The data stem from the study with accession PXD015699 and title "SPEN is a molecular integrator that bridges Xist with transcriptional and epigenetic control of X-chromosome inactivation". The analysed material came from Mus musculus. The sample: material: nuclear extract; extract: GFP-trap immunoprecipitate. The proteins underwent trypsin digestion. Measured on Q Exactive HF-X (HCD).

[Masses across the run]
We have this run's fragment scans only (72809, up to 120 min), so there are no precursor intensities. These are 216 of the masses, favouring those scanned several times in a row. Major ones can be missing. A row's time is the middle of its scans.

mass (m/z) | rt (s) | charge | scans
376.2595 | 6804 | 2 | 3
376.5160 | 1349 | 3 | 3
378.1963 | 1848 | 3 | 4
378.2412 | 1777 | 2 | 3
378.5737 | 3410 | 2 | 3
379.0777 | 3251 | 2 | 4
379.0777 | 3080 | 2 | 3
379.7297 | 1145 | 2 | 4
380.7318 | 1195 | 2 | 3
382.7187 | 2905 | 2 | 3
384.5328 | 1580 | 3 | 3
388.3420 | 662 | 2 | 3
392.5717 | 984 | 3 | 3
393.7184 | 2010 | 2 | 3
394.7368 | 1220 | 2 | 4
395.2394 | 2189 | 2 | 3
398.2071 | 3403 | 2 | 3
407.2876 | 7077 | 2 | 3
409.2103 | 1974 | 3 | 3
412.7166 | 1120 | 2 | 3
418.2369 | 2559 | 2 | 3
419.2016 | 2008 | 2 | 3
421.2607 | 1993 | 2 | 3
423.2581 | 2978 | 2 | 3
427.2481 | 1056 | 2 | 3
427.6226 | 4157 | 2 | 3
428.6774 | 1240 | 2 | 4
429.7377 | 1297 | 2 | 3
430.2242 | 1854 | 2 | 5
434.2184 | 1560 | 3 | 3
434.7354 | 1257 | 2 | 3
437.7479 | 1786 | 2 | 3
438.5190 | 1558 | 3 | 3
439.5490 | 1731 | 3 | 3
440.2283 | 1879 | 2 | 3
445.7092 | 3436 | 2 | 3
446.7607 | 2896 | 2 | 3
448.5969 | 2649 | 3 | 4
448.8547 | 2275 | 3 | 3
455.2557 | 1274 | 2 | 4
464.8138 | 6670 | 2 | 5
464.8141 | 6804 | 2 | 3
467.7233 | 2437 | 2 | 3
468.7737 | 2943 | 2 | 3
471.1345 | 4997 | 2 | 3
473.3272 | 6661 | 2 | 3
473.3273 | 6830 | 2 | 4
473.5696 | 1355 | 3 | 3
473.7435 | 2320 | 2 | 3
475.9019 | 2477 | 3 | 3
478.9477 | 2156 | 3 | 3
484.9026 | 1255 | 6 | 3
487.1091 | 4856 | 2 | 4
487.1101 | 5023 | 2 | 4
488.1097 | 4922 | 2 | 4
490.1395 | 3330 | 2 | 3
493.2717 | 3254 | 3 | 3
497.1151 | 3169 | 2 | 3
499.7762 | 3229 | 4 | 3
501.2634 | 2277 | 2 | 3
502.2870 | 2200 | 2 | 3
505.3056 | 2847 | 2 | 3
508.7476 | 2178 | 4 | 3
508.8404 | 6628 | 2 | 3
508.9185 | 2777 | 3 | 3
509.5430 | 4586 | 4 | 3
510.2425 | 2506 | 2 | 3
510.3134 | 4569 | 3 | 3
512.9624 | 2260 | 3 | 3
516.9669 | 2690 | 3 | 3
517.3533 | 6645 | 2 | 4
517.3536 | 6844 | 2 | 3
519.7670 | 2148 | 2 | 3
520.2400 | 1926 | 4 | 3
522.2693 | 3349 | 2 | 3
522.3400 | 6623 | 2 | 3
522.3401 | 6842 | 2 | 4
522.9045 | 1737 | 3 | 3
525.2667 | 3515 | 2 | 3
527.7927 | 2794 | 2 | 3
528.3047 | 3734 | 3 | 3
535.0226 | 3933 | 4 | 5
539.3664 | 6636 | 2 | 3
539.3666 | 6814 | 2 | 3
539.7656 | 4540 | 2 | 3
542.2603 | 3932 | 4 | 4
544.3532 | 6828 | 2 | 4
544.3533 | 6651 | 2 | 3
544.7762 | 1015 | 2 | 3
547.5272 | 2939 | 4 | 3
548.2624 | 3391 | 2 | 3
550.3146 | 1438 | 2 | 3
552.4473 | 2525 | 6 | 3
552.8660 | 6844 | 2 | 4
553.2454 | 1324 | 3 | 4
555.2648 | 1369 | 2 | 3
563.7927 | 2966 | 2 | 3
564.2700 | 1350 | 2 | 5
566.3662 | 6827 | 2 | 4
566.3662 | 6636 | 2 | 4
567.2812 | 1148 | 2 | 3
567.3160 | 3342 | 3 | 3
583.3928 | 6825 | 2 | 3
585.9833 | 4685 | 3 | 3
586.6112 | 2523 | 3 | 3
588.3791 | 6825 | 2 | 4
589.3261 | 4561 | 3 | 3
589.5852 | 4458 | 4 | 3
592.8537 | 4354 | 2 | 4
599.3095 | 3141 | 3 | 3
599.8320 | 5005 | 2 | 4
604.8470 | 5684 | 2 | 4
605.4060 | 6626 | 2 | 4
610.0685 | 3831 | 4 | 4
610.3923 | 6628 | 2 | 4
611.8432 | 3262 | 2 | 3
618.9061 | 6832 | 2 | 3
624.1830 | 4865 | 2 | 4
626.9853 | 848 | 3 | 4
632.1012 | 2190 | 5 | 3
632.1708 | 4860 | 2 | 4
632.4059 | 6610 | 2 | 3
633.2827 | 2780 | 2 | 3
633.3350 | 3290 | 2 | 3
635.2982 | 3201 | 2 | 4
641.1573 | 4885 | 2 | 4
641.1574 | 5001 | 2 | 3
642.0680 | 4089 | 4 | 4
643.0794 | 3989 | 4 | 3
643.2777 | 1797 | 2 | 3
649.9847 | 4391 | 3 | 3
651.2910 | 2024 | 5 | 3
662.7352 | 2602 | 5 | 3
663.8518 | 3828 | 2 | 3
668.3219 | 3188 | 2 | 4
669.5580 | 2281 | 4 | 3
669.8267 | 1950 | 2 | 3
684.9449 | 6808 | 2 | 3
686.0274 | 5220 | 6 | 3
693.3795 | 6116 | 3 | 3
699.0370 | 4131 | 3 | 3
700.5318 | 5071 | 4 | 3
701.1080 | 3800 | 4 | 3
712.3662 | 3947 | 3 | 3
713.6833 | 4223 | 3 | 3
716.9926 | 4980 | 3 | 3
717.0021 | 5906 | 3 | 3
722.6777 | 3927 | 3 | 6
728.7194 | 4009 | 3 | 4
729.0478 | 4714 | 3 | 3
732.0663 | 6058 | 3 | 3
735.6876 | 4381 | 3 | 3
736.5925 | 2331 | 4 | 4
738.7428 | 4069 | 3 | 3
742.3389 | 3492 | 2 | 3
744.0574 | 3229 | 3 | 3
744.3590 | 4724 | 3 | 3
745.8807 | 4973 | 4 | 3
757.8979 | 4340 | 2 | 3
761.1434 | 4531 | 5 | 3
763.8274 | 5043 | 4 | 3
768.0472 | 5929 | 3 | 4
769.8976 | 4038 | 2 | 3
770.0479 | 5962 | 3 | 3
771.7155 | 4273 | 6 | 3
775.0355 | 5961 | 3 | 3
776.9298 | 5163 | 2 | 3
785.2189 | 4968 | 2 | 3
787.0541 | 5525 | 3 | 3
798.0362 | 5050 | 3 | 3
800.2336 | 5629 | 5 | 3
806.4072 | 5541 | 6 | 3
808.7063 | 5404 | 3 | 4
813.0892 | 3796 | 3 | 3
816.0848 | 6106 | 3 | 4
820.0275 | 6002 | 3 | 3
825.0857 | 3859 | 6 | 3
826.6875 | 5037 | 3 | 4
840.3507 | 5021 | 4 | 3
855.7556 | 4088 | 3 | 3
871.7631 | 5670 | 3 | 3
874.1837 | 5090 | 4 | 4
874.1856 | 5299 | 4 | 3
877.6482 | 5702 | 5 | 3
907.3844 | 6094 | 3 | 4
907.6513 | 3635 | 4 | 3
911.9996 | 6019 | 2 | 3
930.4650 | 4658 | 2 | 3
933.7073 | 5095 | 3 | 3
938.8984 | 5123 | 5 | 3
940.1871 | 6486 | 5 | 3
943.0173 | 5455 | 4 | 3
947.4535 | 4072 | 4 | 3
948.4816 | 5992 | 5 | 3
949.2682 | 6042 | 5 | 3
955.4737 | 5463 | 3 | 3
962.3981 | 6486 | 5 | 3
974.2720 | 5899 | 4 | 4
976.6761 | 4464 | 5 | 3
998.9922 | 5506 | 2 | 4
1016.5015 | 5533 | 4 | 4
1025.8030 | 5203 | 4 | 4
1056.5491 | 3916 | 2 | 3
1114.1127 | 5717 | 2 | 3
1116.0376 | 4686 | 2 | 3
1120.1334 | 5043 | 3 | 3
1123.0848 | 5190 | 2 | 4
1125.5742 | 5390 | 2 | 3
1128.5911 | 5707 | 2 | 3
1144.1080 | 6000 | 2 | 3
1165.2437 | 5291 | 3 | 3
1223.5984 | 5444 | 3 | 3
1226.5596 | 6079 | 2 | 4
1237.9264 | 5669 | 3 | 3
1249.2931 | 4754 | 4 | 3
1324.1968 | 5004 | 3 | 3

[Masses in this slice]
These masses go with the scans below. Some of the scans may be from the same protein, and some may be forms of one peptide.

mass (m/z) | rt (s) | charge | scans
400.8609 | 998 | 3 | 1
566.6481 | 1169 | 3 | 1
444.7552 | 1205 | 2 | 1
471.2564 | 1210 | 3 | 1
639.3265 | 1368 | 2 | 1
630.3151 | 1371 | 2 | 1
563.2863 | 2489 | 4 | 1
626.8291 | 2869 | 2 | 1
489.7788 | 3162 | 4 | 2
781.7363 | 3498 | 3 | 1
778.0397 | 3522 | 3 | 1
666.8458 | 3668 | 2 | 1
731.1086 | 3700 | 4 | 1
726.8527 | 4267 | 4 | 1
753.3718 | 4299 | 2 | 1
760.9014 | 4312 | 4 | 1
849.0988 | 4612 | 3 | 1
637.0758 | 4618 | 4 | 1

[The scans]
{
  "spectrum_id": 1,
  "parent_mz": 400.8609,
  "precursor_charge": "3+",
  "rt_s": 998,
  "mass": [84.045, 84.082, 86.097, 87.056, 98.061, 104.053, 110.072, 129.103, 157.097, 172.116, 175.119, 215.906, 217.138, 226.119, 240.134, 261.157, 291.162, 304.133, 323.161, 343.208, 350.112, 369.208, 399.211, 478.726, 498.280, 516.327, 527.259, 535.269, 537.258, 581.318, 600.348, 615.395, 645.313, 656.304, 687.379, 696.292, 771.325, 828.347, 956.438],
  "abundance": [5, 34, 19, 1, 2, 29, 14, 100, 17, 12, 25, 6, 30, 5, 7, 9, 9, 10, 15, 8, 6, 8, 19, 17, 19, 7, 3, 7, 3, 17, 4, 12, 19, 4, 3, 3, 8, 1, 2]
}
Explained peaks: immonium E-H2O 84.05, immonium K-NH3 84.08, immonium L/I 86.10, immonium N 87.06, immonium M 104.05, immonium H 110.07, y1-H2O 129.10, a2 217.14, y2 261.16, y8++ 478.73, y4 527.26, y9++ 535.27, y5 656.30, y6 771.33, y8 956.44
Plausible peptides: {"MLGKDEHENK": 0.99}
Source protein: Nucleolar protein 14 (Nop14, Q8R3N1)

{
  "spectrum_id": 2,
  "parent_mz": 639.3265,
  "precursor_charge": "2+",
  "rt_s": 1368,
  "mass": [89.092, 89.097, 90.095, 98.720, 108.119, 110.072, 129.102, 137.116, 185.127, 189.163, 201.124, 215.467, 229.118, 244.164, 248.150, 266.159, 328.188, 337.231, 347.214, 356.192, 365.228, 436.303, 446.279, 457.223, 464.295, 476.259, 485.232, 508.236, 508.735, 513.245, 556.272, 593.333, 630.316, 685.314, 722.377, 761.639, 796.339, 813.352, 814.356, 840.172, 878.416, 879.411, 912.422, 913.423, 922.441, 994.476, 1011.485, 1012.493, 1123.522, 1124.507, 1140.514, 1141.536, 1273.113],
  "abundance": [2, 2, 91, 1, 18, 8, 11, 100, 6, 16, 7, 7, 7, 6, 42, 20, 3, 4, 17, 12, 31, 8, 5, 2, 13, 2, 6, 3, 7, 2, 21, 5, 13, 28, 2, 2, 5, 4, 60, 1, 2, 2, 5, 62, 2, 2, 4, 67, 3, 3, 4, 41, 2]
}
Explained peaks: y1 185.13, internal EV-CO 201.12, internal EV 229.12, b2-H2O 248.15, b2 266.16, internal EVV 328.19, a3 337.23, b3-H2O 347.21, y3 356.19, b3 365.23, a4 436.30, b4 464.30, y4 485.23, y5 556.27, b5 593.33, p-H2O++ 630.32, y6 685.31, b6 722.38, y7-H2O 796.34, y7 814.36, y8 913.42, y9-H2O 994.48, y9 1012.49, y10-H2O 1123.52, y10-NH3 1124.51, y10 1141.54
Plausible peptides: {"K(+8.01)EVVEEAENGR(+10.01)": 0.99}
Source protein: Prothymosin alpha (Ptma, P26350)

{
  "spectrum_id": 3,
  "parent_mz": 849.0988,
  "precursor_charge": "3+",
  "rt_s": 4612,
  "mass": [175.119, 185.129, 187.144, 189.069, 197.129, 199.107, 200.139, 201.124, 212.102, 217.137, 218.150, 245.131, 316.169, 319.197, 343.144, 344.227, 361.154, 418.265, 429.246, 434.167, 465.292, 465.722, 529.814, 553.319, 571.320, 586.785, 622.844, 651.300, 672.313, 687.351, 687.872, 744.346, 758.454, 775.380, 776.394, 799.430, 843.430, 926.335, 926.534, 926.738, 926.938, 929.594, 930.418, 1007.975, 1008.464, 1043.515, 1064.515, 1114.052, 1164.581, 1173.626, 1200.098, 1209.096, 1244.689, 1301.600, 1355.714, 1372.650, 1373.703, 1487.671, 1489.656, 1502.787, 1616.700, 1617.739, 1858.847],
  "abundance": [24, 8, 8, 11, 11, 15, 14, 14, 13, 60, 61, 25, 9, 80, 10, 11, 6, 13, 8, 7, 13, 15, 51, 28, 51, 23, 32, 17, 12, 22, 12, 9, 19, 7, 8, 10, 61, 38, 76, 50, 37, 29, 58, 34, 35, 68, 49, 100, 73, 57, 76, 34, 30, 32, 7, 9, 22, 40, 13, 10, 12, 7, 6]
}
Explained peaks: internal LA 185.13, y2-H2O 200.14, y2-NH3 201.12, a2 217.14, y2 218.15, b2 245.13, b3 316.17, y3 319.20, y6++ 344.23, y4 418.27, y8++ 465.29, b8++ 465.72, y9++ 529.81, b10++ 586.79, y11++ 622.84, b11++ 651.30, b13++ 744.35, y14-H2O++ 799.43, p-NH3+++ 843.43, y8 929.59, b8 930.42, b17++ 1007.98, b9 1043.52, b18++ 1064.52, b19++ 1114.05, b20++ 1164.58, y10 1173.63, b21++ 1200.10, y11 1244.69, b11 1301.60, y12-H2O 1355.71, b12 1372.65, y12 1373.70, b13 1487.67, y13 1502.79, b14 1616.70, b16 1858.85
Plausible peptides: {"MLAEREEALEEADELERLVTAK": 0.99}
Source protein: Nucleolar protein 12 (Nol12, Q8BG17)

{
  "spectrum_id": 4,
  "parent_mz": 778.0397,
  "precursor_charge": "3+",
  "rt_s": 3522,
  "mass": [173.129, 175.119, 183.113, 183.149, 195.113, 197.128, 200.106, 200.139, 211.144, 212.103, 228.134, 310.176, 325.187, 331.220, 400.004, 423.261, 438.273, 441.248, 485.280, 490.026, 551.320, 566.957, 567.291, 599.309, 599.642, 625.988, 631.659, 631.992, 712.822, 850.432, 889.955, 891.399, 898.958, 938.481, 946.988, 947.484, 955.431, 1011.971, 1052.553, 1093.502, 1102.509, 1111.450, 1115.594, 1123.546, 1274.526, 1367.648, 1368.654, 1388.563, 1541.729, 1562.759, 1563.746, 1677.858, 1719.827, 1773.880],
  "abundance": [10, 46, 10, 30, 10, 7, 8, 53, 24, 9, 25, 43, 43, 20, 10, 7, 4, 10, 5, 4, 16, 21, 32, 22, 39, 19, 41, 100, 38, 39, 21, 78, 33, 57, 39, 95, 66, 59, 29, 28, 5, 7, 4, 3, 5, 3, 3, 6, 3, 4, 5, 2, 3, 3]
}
Explained peaks: a2 212.10, y2 310.18, y3 423.26, y4 551.32, b11++ 712.82, b14++ 891.40, b15++ 955.43, b16++ 1011.97, b17++ 1093.50
Plausible peptides: {"(-17.03)-QQERLEEREQDIEDQLYK": 0.90}
Source protein: E3 ubiquitin-protein ligase TRIM8 (Trim8, Q99PJ2)

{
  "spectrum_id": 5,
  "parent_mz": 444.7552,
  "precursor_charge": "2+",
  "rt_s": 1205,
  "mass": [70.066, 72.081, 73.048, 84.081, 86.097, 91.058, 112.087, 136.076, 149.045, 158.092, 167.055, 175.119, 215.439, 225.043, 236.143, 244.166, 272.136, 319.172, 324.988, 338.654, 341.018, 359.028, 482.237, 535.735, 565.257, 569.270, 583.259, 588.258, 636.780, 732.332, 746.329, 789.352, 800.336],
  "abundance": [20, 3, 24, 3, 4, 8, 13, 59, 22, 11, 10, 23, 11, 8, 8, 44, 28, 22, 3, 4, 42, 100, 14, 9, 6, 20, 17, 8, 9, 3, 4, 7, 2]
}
Explained peaks: none
Plausible peptides: unknown
Part of the spectrum fits: RDRDGYSYGSR (3+), giving y1 175.12, b2 272.14, y3 319.17, y4 482.24, y5 569.27, y6 732.33, y7 789.35

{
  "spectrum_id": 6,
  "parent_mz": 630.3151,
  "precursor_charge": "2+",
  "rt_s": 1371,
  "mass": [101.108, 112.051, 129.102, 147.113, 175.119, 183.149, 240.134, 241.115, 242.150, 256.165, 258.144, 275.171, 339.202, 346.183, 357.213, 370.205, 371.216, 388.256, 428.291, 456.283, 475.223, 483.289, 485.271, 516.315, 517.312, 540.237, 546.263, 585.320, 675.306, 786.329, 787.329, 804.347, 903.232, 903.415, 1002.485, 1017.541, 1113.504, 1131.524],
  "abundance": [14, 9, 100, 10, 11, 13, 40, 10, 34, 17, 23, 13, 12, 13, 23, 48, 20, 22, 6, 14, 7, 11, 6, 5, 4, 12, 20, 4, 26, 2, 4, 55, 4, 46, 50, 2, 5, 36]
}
Explained peaks: a1 101.11, y1 175.12, b2-H2O 240.13, b2-NH3 241.12, b2 258.14, b3-H2O 339.20, y3 346.18, b3 357.21, b4 456.28, y4 475.22, y5 546.26, b5 585.32, y6 675.31, y7-H2O 786.33, y7-NH3 787.33, y7 804.35, y8 903.42, y9 1002.49, y10 1131.52
Plausible peptides: {"KEVVEEAENGR": 0.99}
Source protein: Prothymosin alpha (Ptma, P26350)

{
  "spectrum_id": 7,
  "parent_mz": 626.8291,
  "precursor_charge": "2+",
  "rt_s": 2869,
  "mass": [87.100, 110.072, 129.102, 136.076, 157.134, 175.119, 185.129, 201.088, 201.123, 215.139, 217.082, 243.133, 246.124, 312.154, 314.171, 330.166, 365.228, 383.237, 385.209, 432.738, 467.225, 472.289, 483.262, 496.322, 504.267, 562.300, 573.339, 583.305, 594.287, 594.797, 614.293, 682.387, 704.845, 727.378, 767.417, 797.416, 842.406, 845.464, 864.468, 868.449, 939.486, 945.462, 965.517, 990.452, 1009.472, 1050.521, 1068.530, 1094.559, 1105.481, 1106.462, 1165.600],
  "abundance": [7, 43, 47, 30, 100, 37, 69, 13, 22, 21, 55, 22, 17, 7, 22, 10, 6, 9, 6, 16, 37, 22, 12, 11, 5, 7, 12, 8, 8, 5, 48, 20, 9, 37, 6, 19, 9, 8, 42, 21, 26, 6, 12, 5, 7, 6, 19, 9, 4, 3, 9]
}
Explained peaks: none
Plausible peptides: no peptide assigned

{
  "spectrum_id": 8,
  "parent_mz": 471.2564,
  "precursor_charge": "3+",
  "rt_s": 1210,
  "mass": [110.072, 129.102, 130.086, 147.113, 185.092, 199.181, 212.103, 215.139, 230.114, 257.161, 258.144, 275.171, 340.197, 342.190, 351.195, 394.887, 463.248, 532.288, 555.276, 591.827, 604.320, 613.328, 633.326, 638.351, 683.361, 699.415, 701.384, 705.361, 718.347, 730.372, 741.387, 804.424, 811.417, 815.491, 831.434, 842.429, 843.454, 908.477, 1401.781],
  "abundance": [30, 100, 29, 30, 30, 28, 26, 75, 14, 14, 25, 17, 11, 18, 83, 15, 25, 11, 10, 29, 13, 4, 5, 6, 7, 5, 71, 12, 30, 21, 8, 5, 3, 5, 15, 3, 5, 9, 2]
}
Explained peaks: y1-H2O 129.10, y1-NH3 130.09, y1 147.11, b2-H2O 212.10, b2 230.11, y2-H2O 257.16, y2-NH3 258.14, y2 275.17, internal PGGK 340.20, y11+++ 394.89, y11++ 591.83, y5 633.33, y6 730.37, y7 843.45
Plausible peptides: {"QTPGGKLPKDDQK": 0.99}
Source protein: Nucleolar protein 14 (Nop14, Q8R3N1)

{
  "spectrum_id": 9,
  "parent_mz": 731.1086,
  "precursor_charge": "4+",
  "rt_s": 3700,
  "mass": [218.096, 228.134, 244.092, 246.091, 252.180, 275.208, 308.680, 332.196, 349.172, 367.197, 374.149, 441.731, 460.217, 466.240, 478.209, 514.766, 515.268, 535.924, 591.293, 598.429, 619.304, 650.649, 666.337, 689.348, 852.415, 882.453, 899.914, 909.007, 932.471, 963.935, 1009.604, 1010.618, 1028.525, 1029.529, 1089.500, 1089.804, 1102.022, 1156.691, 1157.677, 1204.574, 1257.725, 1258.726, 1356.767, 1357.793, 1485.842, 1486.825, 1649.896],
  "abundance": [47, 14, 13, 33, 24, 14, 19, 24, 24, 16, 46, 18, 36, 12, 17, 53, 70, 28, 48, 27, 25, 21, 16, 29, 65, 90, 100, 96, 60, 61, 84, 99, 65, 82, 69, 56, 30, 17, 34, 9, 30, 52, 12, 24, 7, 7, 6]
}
Explained peaks: y3 349.17, y7++ 441.73, y4 478.21, y5 591.29, y7 882.45, b14++ 899.91, b15++ 963.94, b17++ 1102.02
Plausible peptides: {"QQERLEEREQDIEDQLYKLESDK": 0.90}
Source protein: E3 ubiquitin-protein ligase TRIM8 (Trim8, Q99PJ2)

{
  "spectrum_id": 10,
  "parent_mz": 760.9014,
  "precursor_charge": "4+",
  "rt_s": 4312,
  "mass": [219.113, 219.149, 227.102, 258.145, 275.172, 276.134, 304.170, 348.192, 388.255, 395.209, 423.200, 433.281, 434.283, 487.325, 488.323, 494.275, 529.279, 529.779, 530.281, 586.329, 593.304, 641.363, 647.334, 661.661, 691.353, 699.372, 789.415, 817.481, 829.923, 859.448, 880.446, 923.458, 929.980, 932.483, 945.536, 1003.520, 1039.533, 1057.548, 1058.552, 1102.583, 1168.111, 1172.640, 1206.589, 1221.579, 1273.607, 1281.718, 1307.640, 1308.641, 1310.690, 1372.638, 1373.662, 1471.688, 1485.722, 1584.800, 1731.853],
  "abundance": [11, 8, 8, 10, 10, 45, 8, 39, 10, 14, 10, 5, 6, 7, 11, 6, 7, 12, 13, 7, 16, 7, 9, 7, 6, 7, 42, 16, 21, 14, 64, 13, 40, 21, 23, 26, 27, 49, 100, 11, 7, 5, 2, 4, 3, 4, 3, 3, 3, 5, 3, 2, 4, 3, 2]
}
Explained peaks: y4 488.32, y5-NH3 586.33, b5 593.30, y11-NH3++ 647.33, b17+++ 661.66, y7 817.48, b16++ 923.46, b8 932.48, y8 945.54, b18-H2O++ 1039.53, b10 1102.58, y20++ 1168.11, y11 1310.69
Plausible peptides: {"RTATYLPEVAKEQGWDHIQTIDSLLR": 0.90}
Source protein: Nuclear protein AMMECR1 (Ammecr1, Q9JHT5)

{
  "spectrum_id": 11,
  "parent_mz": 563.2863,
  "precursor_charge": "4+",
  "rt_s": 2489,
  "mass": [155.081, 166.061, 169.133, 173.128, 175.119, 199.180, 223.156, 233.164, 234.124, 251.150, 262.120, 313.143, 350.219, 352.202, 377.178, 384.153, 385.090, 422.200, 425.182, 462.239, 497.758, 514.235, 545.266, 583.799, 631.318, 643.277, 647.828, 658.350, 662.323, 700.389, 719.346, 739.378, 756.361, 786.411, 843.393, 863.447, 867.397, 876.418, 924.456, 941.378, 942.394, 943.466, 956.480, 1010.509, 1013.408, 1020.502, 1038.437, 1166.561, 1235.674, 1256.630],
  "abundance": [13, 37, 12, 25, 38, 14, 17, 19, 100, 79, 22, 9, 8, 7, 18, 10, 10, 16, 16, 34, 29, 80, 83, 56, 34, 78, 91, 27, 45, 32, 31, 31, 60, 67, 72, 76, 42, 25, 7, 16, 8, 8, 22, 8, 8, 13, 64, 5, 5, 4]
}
Explained peaks: y3 377.18, y7++ 422.20, b8++ 462.24, b9++ 497.76, y4 514.24, b5 545.27, b11++ 583.80, y5 643.28, b12++ 647.83, b6 658.35, b14-NH3++ 739.38, y6 756.36, b7 786.41, y7 843.39, y8 956.48, y11 1256.63
Plausible peptides: {"RVSSDLQHATAQLSLEHRDS": 0.99}
Source protein: ETS domain-containing transcription factor ERF (Erf, P70459)

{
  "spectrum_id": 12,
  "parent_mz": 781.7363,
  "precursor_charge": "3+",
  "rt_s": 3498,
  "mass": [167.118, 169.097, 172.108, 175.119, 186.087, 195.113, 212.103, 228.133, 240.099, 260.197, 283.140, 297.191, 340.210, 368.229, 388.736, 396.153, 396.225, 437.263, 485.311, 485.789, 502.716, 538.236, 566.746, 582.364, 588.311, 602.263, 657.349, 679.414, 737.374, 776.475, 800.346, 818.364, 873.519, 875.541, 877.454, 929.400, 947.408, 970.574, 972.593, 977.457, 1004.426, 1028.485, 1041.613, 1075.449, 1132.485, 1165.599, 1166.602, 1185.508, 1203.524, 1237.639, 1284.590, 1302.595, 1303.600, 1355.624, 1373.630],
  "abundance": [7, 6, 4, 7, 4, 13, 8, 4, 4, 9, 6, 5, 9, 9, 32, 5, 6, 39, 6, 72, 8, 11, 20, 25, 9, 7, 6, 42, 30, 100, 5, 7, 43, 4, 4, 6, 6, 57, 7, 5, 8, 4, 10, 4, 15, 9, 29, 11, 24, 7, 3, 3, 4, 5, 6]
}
Explained peaks: internal PP-CO 167.12, internal AP 169.10, internal GAG 186.09, internal PP 195.11, internal GGL 228.13, y2 260.20, y6++ 340.21, y7++ 388.74, y8++ 437.26, y4 485.31, y9++ 485.79, y5 582.36, y6 679.41, y7 776.48, b11-H2O 800.35, b11 818.36, y8 873.52, b12-H2O 929.40, b12 947.41, y9 970.57, b13 1004.43, y10 1041.61, b15 1132.49, b16-H2O 1185.51, b16 1203.52, b17-H2O 1284.59, b17 1302.60, b17 13C 1303.60, b18-H2O 1355.62, b18 1373.63
Plausible peptides: {"SSGGSGSGGLAEGAGAVAPPPPPPQIK": 0.99}
Source protein: ETS domain-containing transcription factor ERF (Erf, P70459)

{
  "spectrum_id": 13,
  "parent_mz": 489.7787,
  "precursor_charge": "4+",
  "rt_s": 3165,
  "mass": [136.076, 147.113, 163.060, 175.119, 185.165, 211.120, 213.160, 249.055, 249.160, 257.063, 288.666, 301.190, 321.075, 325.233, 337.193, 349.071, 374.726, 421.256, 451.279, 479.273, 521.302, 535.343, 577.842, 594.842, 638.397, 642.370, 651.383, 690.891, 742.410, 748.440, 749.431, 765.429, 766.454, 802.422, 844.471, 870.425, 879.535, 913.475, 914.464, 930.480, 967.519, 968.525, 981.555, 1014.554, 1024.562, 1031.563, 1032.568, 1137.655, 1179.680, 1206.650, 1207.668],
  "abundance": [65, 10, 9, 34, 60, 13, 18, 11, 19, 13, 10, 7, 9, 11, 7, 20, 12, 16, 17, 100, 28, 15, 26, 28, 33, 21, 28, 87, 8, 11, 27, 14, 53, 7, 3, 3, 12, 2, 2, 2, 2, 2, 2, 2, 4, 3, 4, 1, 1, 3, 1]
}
Explained peaks: y1 175.12, b2-NH3 211.12, b6++ 288.67, b7++ 337.19, a5 451.28, b5 479.27, y10++ 521.30, y11++ 577.84, y12++ 642.37, y13++ 690.89, b8 802.42, y10-NH3 1024.56, y11-NH3 1137.66
Plausible peptides: {"ARPPGPPELGAFRGPPLAR": 0.90}
Source protein: ETS domain-containing transcription factor ERF (Erf, P70459)

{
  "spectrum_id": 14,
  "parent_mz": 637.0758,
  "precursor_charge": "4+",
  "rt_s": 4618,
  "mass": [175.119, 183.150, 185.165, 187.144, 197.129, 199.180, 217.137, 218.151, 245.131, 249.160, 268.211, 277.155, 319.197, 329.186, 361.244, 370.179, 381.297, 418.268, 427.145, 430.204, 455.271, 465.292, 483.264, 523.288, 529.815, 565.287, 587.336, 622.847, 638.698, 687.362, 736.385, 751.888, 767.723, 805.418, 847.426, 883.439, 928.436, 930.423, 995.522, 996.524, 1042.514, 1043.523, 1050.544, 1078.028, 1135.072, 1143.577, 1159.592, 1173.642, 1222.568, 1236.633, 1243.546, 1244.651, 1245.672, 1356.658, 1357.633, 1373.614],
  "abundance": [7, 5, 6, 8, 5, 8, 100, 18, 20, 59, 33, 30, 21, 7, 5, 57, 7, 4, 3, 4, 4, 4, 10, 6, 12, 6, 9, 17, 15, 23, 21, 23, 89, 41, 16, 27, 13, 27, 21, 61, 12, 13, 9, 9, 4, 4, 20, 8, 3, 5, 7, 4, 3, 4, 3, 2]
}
Same neutral mass as scan 3, at another charge and at about the same time. Shared peaks include scan 3's b9, y2, y3, y4, y8++, y9++, y10 and y11++.
Explained peaks: a2 217.14, y2 218.15, b2 245.13, y3 319.20, y4 418.27, b7++ 430.20, y8++ 465.29, y9++ 529.82, y10++ 587.34, y11++ 622.85, y12++ 687.36, y13++ 751.89, y20+++ 767.72, y21+++ 805.42, b8 930.42, y18-NH3++ 1042.51, b9 1043.52, y10 1173.64
Plausible peptides: {"MLAEREEALEEADELERLVTAK": 0.99}
Source protein: Nucleolar protein 12 (Nol12, Q8BG17)

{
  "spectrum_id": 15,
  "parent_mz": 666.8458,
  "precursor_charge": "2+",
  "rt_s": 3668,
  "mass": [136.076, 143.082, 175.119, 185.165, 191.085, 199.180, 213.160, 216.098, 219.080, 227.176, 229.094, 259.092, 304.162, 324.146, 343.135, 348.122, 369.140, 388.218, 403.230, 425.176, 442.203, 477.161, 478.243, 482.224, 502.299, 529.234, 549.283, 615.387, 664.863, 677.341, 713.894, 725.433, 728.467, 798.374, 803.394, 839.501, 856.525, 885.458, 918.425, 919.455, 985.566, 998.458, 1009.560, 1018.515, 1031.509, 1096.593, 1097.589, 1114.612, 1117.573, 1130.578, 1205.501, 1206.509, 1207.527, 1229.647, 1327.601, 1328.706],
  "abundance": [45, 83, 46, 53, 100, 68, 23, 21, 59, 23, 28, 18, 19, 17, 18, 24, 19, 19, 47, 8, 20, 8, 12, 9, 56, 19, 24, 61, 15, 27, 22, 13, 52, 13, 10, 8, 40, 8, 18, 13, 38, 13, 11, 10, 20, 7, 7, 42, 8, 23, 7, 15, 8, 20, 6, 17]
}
Explained peaks: y1 175.12, internal LV-CO 185.17, a2 191.09, internal LL-CO 199.18, internal LV 213.16, b2 219.08, internal LL 227.18, internal EE 259.09, y2 304.16, b3 348.12, y3 403.23, b4 477.16, y4 502.30, y5 615.39, y6 728.47, y7-NH3 839.50, y7 856.53, y8 985.57, y9-H2O 1096.59, y9-NH3 1097.59, y9 1114.61
Plausible peptides: {"SMEEQLLVVER": 0.99}
Source protein: Nucleolar protein 14 (Nop14, Q8R3N1)

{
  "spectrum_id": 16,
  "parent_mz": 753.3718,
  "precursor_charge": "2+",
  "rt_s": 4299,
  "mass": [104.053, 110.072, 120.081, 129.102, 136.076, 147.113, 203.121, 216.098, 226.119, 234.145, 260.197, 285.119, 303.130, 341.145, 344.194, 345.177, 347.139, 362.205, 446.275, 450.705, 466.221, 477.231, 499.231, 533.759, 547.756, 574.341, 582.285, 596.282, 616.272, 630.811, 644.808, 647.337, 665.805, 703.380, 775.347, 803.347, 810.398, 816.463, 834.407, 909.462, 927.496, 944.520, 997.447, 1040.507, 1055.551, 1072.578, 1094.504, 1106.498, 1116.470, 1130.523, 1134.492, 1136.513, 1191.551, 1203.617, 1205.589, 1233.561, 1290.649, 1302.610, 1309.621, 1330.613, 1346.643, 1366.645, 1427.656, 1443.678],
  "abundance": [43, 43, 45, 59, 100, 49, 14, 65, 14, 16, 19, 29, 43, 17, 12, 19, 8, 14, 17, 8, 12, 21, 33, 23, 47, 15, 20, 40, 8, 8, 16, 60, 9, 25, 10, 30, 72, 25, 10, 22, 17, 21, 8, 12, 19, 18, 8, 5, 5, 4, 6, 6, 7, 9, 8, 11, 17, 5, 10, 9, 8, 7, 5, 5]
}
Explained peaks: immonium M 104.05, y1-H2O 129.10, y1 147.11, b2 216.10, y2 260.20, b3-H2O 285.12, b3 303.13, internal SMQ 347.14, y3 446.28, y4 574.34, y5 703.38, y6 816.46, y7-NH3 927.50, y7 944.52, y8-NH3 1055.55, y8 1072.58, y9 1203.62, y10 1290.65
Plausible peptides: {"TNSMQQLEQWIK": 0.99}
Source protein: Pleckstrin homology domain containing, family A member 5 (Plekha5, E9Q6H8)

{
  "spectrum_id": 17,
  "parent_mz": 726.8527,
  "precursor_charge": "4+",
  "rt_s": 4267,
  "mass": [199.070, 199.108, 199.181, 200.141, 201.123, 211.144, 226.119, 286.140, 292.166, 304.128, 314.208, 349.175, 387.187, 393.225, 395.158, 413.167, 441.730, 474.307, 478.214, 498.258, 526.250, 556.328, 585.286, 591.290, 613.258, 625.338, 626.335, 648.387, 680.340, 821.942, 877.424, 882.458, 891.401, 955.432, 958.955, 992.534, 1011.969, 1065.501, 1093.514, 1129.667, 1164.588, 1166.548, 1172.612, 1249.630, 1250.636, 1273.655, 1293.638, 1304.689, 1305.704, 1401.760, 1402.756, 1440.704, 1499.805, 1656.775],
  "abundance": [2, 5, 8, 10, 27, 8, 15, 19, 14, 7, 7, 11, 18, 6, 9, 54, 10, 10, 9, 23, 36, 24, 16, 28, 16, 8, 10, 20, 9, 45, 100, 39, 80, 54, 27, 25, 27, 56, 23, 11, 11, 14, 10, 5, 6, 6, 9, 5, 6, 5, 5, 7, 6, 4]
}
Against scan 9, this peptide measures about 17.02 Da lighter. Recurring here: scan 9's y3, y4, y5, y7 and y7++. Moved by the same mass, divided by the ion's charge: scan 9's b14++ to 891.40, b15++ to 955.43, b17++ to 1093.51.
Explained peaks: y3 349.18, y7++ 441.73, y4 478.21, y5 591.29, y7 882.46, b14++ 891.40, b15++ 955.43, b16++ 1011.97, b17++ 1093.51
Plausible peptides: {"(-17.03)-QQERLEEREQDIEDQLYKLESDK": 0.90}
Source protein: E3 ubiquitin-protein ligase TRIM8 (Trim8, Q99PJ2)

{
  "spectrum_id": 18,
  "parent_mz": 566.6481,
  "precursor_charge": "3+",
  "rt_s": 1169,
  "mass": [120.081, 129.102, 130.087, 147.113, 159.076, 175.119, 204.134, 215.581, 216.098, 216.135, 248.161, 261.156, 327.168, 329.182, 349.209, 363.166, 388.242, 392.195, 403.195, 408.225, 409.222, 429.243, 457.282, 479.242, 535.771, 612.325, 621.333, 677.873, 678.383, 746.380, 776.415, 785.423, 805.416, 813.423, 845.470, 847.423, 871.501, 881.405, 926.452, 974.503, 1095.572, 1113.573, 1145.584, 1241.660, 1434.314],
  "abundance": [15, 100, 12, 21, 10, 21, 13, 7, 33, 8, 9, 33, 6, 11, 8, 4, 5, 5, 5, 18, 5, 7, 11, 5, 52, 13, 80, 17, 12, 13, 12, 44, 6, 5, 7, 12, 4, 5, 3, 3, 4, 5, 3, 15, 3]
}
Explained peaks: y1-H2O 129.10, y1-NH3 130.09, y1 147.11, b2 216.14, b3-NH3 327.17, internal SQL 329.18, y4 429.24, b4 457.28, y12-H2O++ 612.33, y12++ 621.33, y13++ 677.87, b15++ 776.42, y15++ 785.42, y8 871.50, y12 1241.66
Plausible peptides: {"KSQLPGSESARKPGQK": 0.90}
Source protein: Hepatoma-derived growth factor-related protein 2 (Hdgfl2, Q3UMU9)

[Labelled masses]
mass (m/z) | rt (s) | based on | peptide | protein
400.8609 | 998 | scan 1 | MLGKDEHENK | Nop14
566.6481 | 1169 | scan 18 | KSQLPGSESARKPGQK | Hdgfl2
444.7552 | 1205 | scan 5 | not assigned | -
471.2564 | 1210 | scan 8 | QTPGGKLPKDDQK | Nop14
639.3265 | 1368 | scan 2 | K(+8.01)EVVEEAENGR(+10.01) | Ptma
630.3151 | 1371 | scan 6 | KEVVEEAENGR | Ptma
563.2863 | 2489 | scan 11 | RVSSDLQHATAQLSLEHRDS | Erf
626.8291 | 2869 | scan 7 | not assigned | -
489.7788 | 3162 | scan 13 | ARPPGPPELGAFRGPPLAR | Erf
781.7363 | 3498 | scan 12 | SSGGSGSGGLAEGAGAVAPPPPPPQIK | Erf
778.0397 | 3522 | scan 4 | (-17.03)-QQERLEEREQDIEDQLYK | Trim8
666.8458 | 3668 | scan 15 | SMEEQLLVVER | Nop14
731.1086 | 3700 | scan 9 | QQERLEEREQDIEDQLYKLESDK | Trim8
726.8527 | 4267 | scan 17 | (-17.03)-QQERLEEREQDIEDQLYKLESDK | Trim8
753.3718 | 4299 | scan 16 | TNSMQQLEQWIK | Plekha5
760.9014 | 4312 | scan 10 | RTATYLPEVAKEQGWDHIQTIDSLLR | Ammecr1
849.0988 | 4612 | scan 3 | MLAEREEALEEADELERLVTAK | Nol12
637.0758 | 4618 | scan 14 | MLAEREEALEEADELERLVTAK | Nol12

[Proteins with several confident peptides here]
- Scans 1, 8 and 15: 3 peptides of Nucleolar protein 14 (Nop14, Q8R3N1). These scans cover residues 295-304, 404-416 and 446-456 of its 860 residues.
- Scans 4, 9 and 17: 2 peptides of E3 ubiquitin-protein ligase TRIM8 (Trim8, Q99PJ2). These scans cover residues 196-218 of its 551 residues.
- Scans 11, 12 and 13: 3 peptides of ETS domain-containing transcription factor ERF (Erf, P70459). These scans cover residues 206-224, 402-428 and 532-551 of its 551 residues.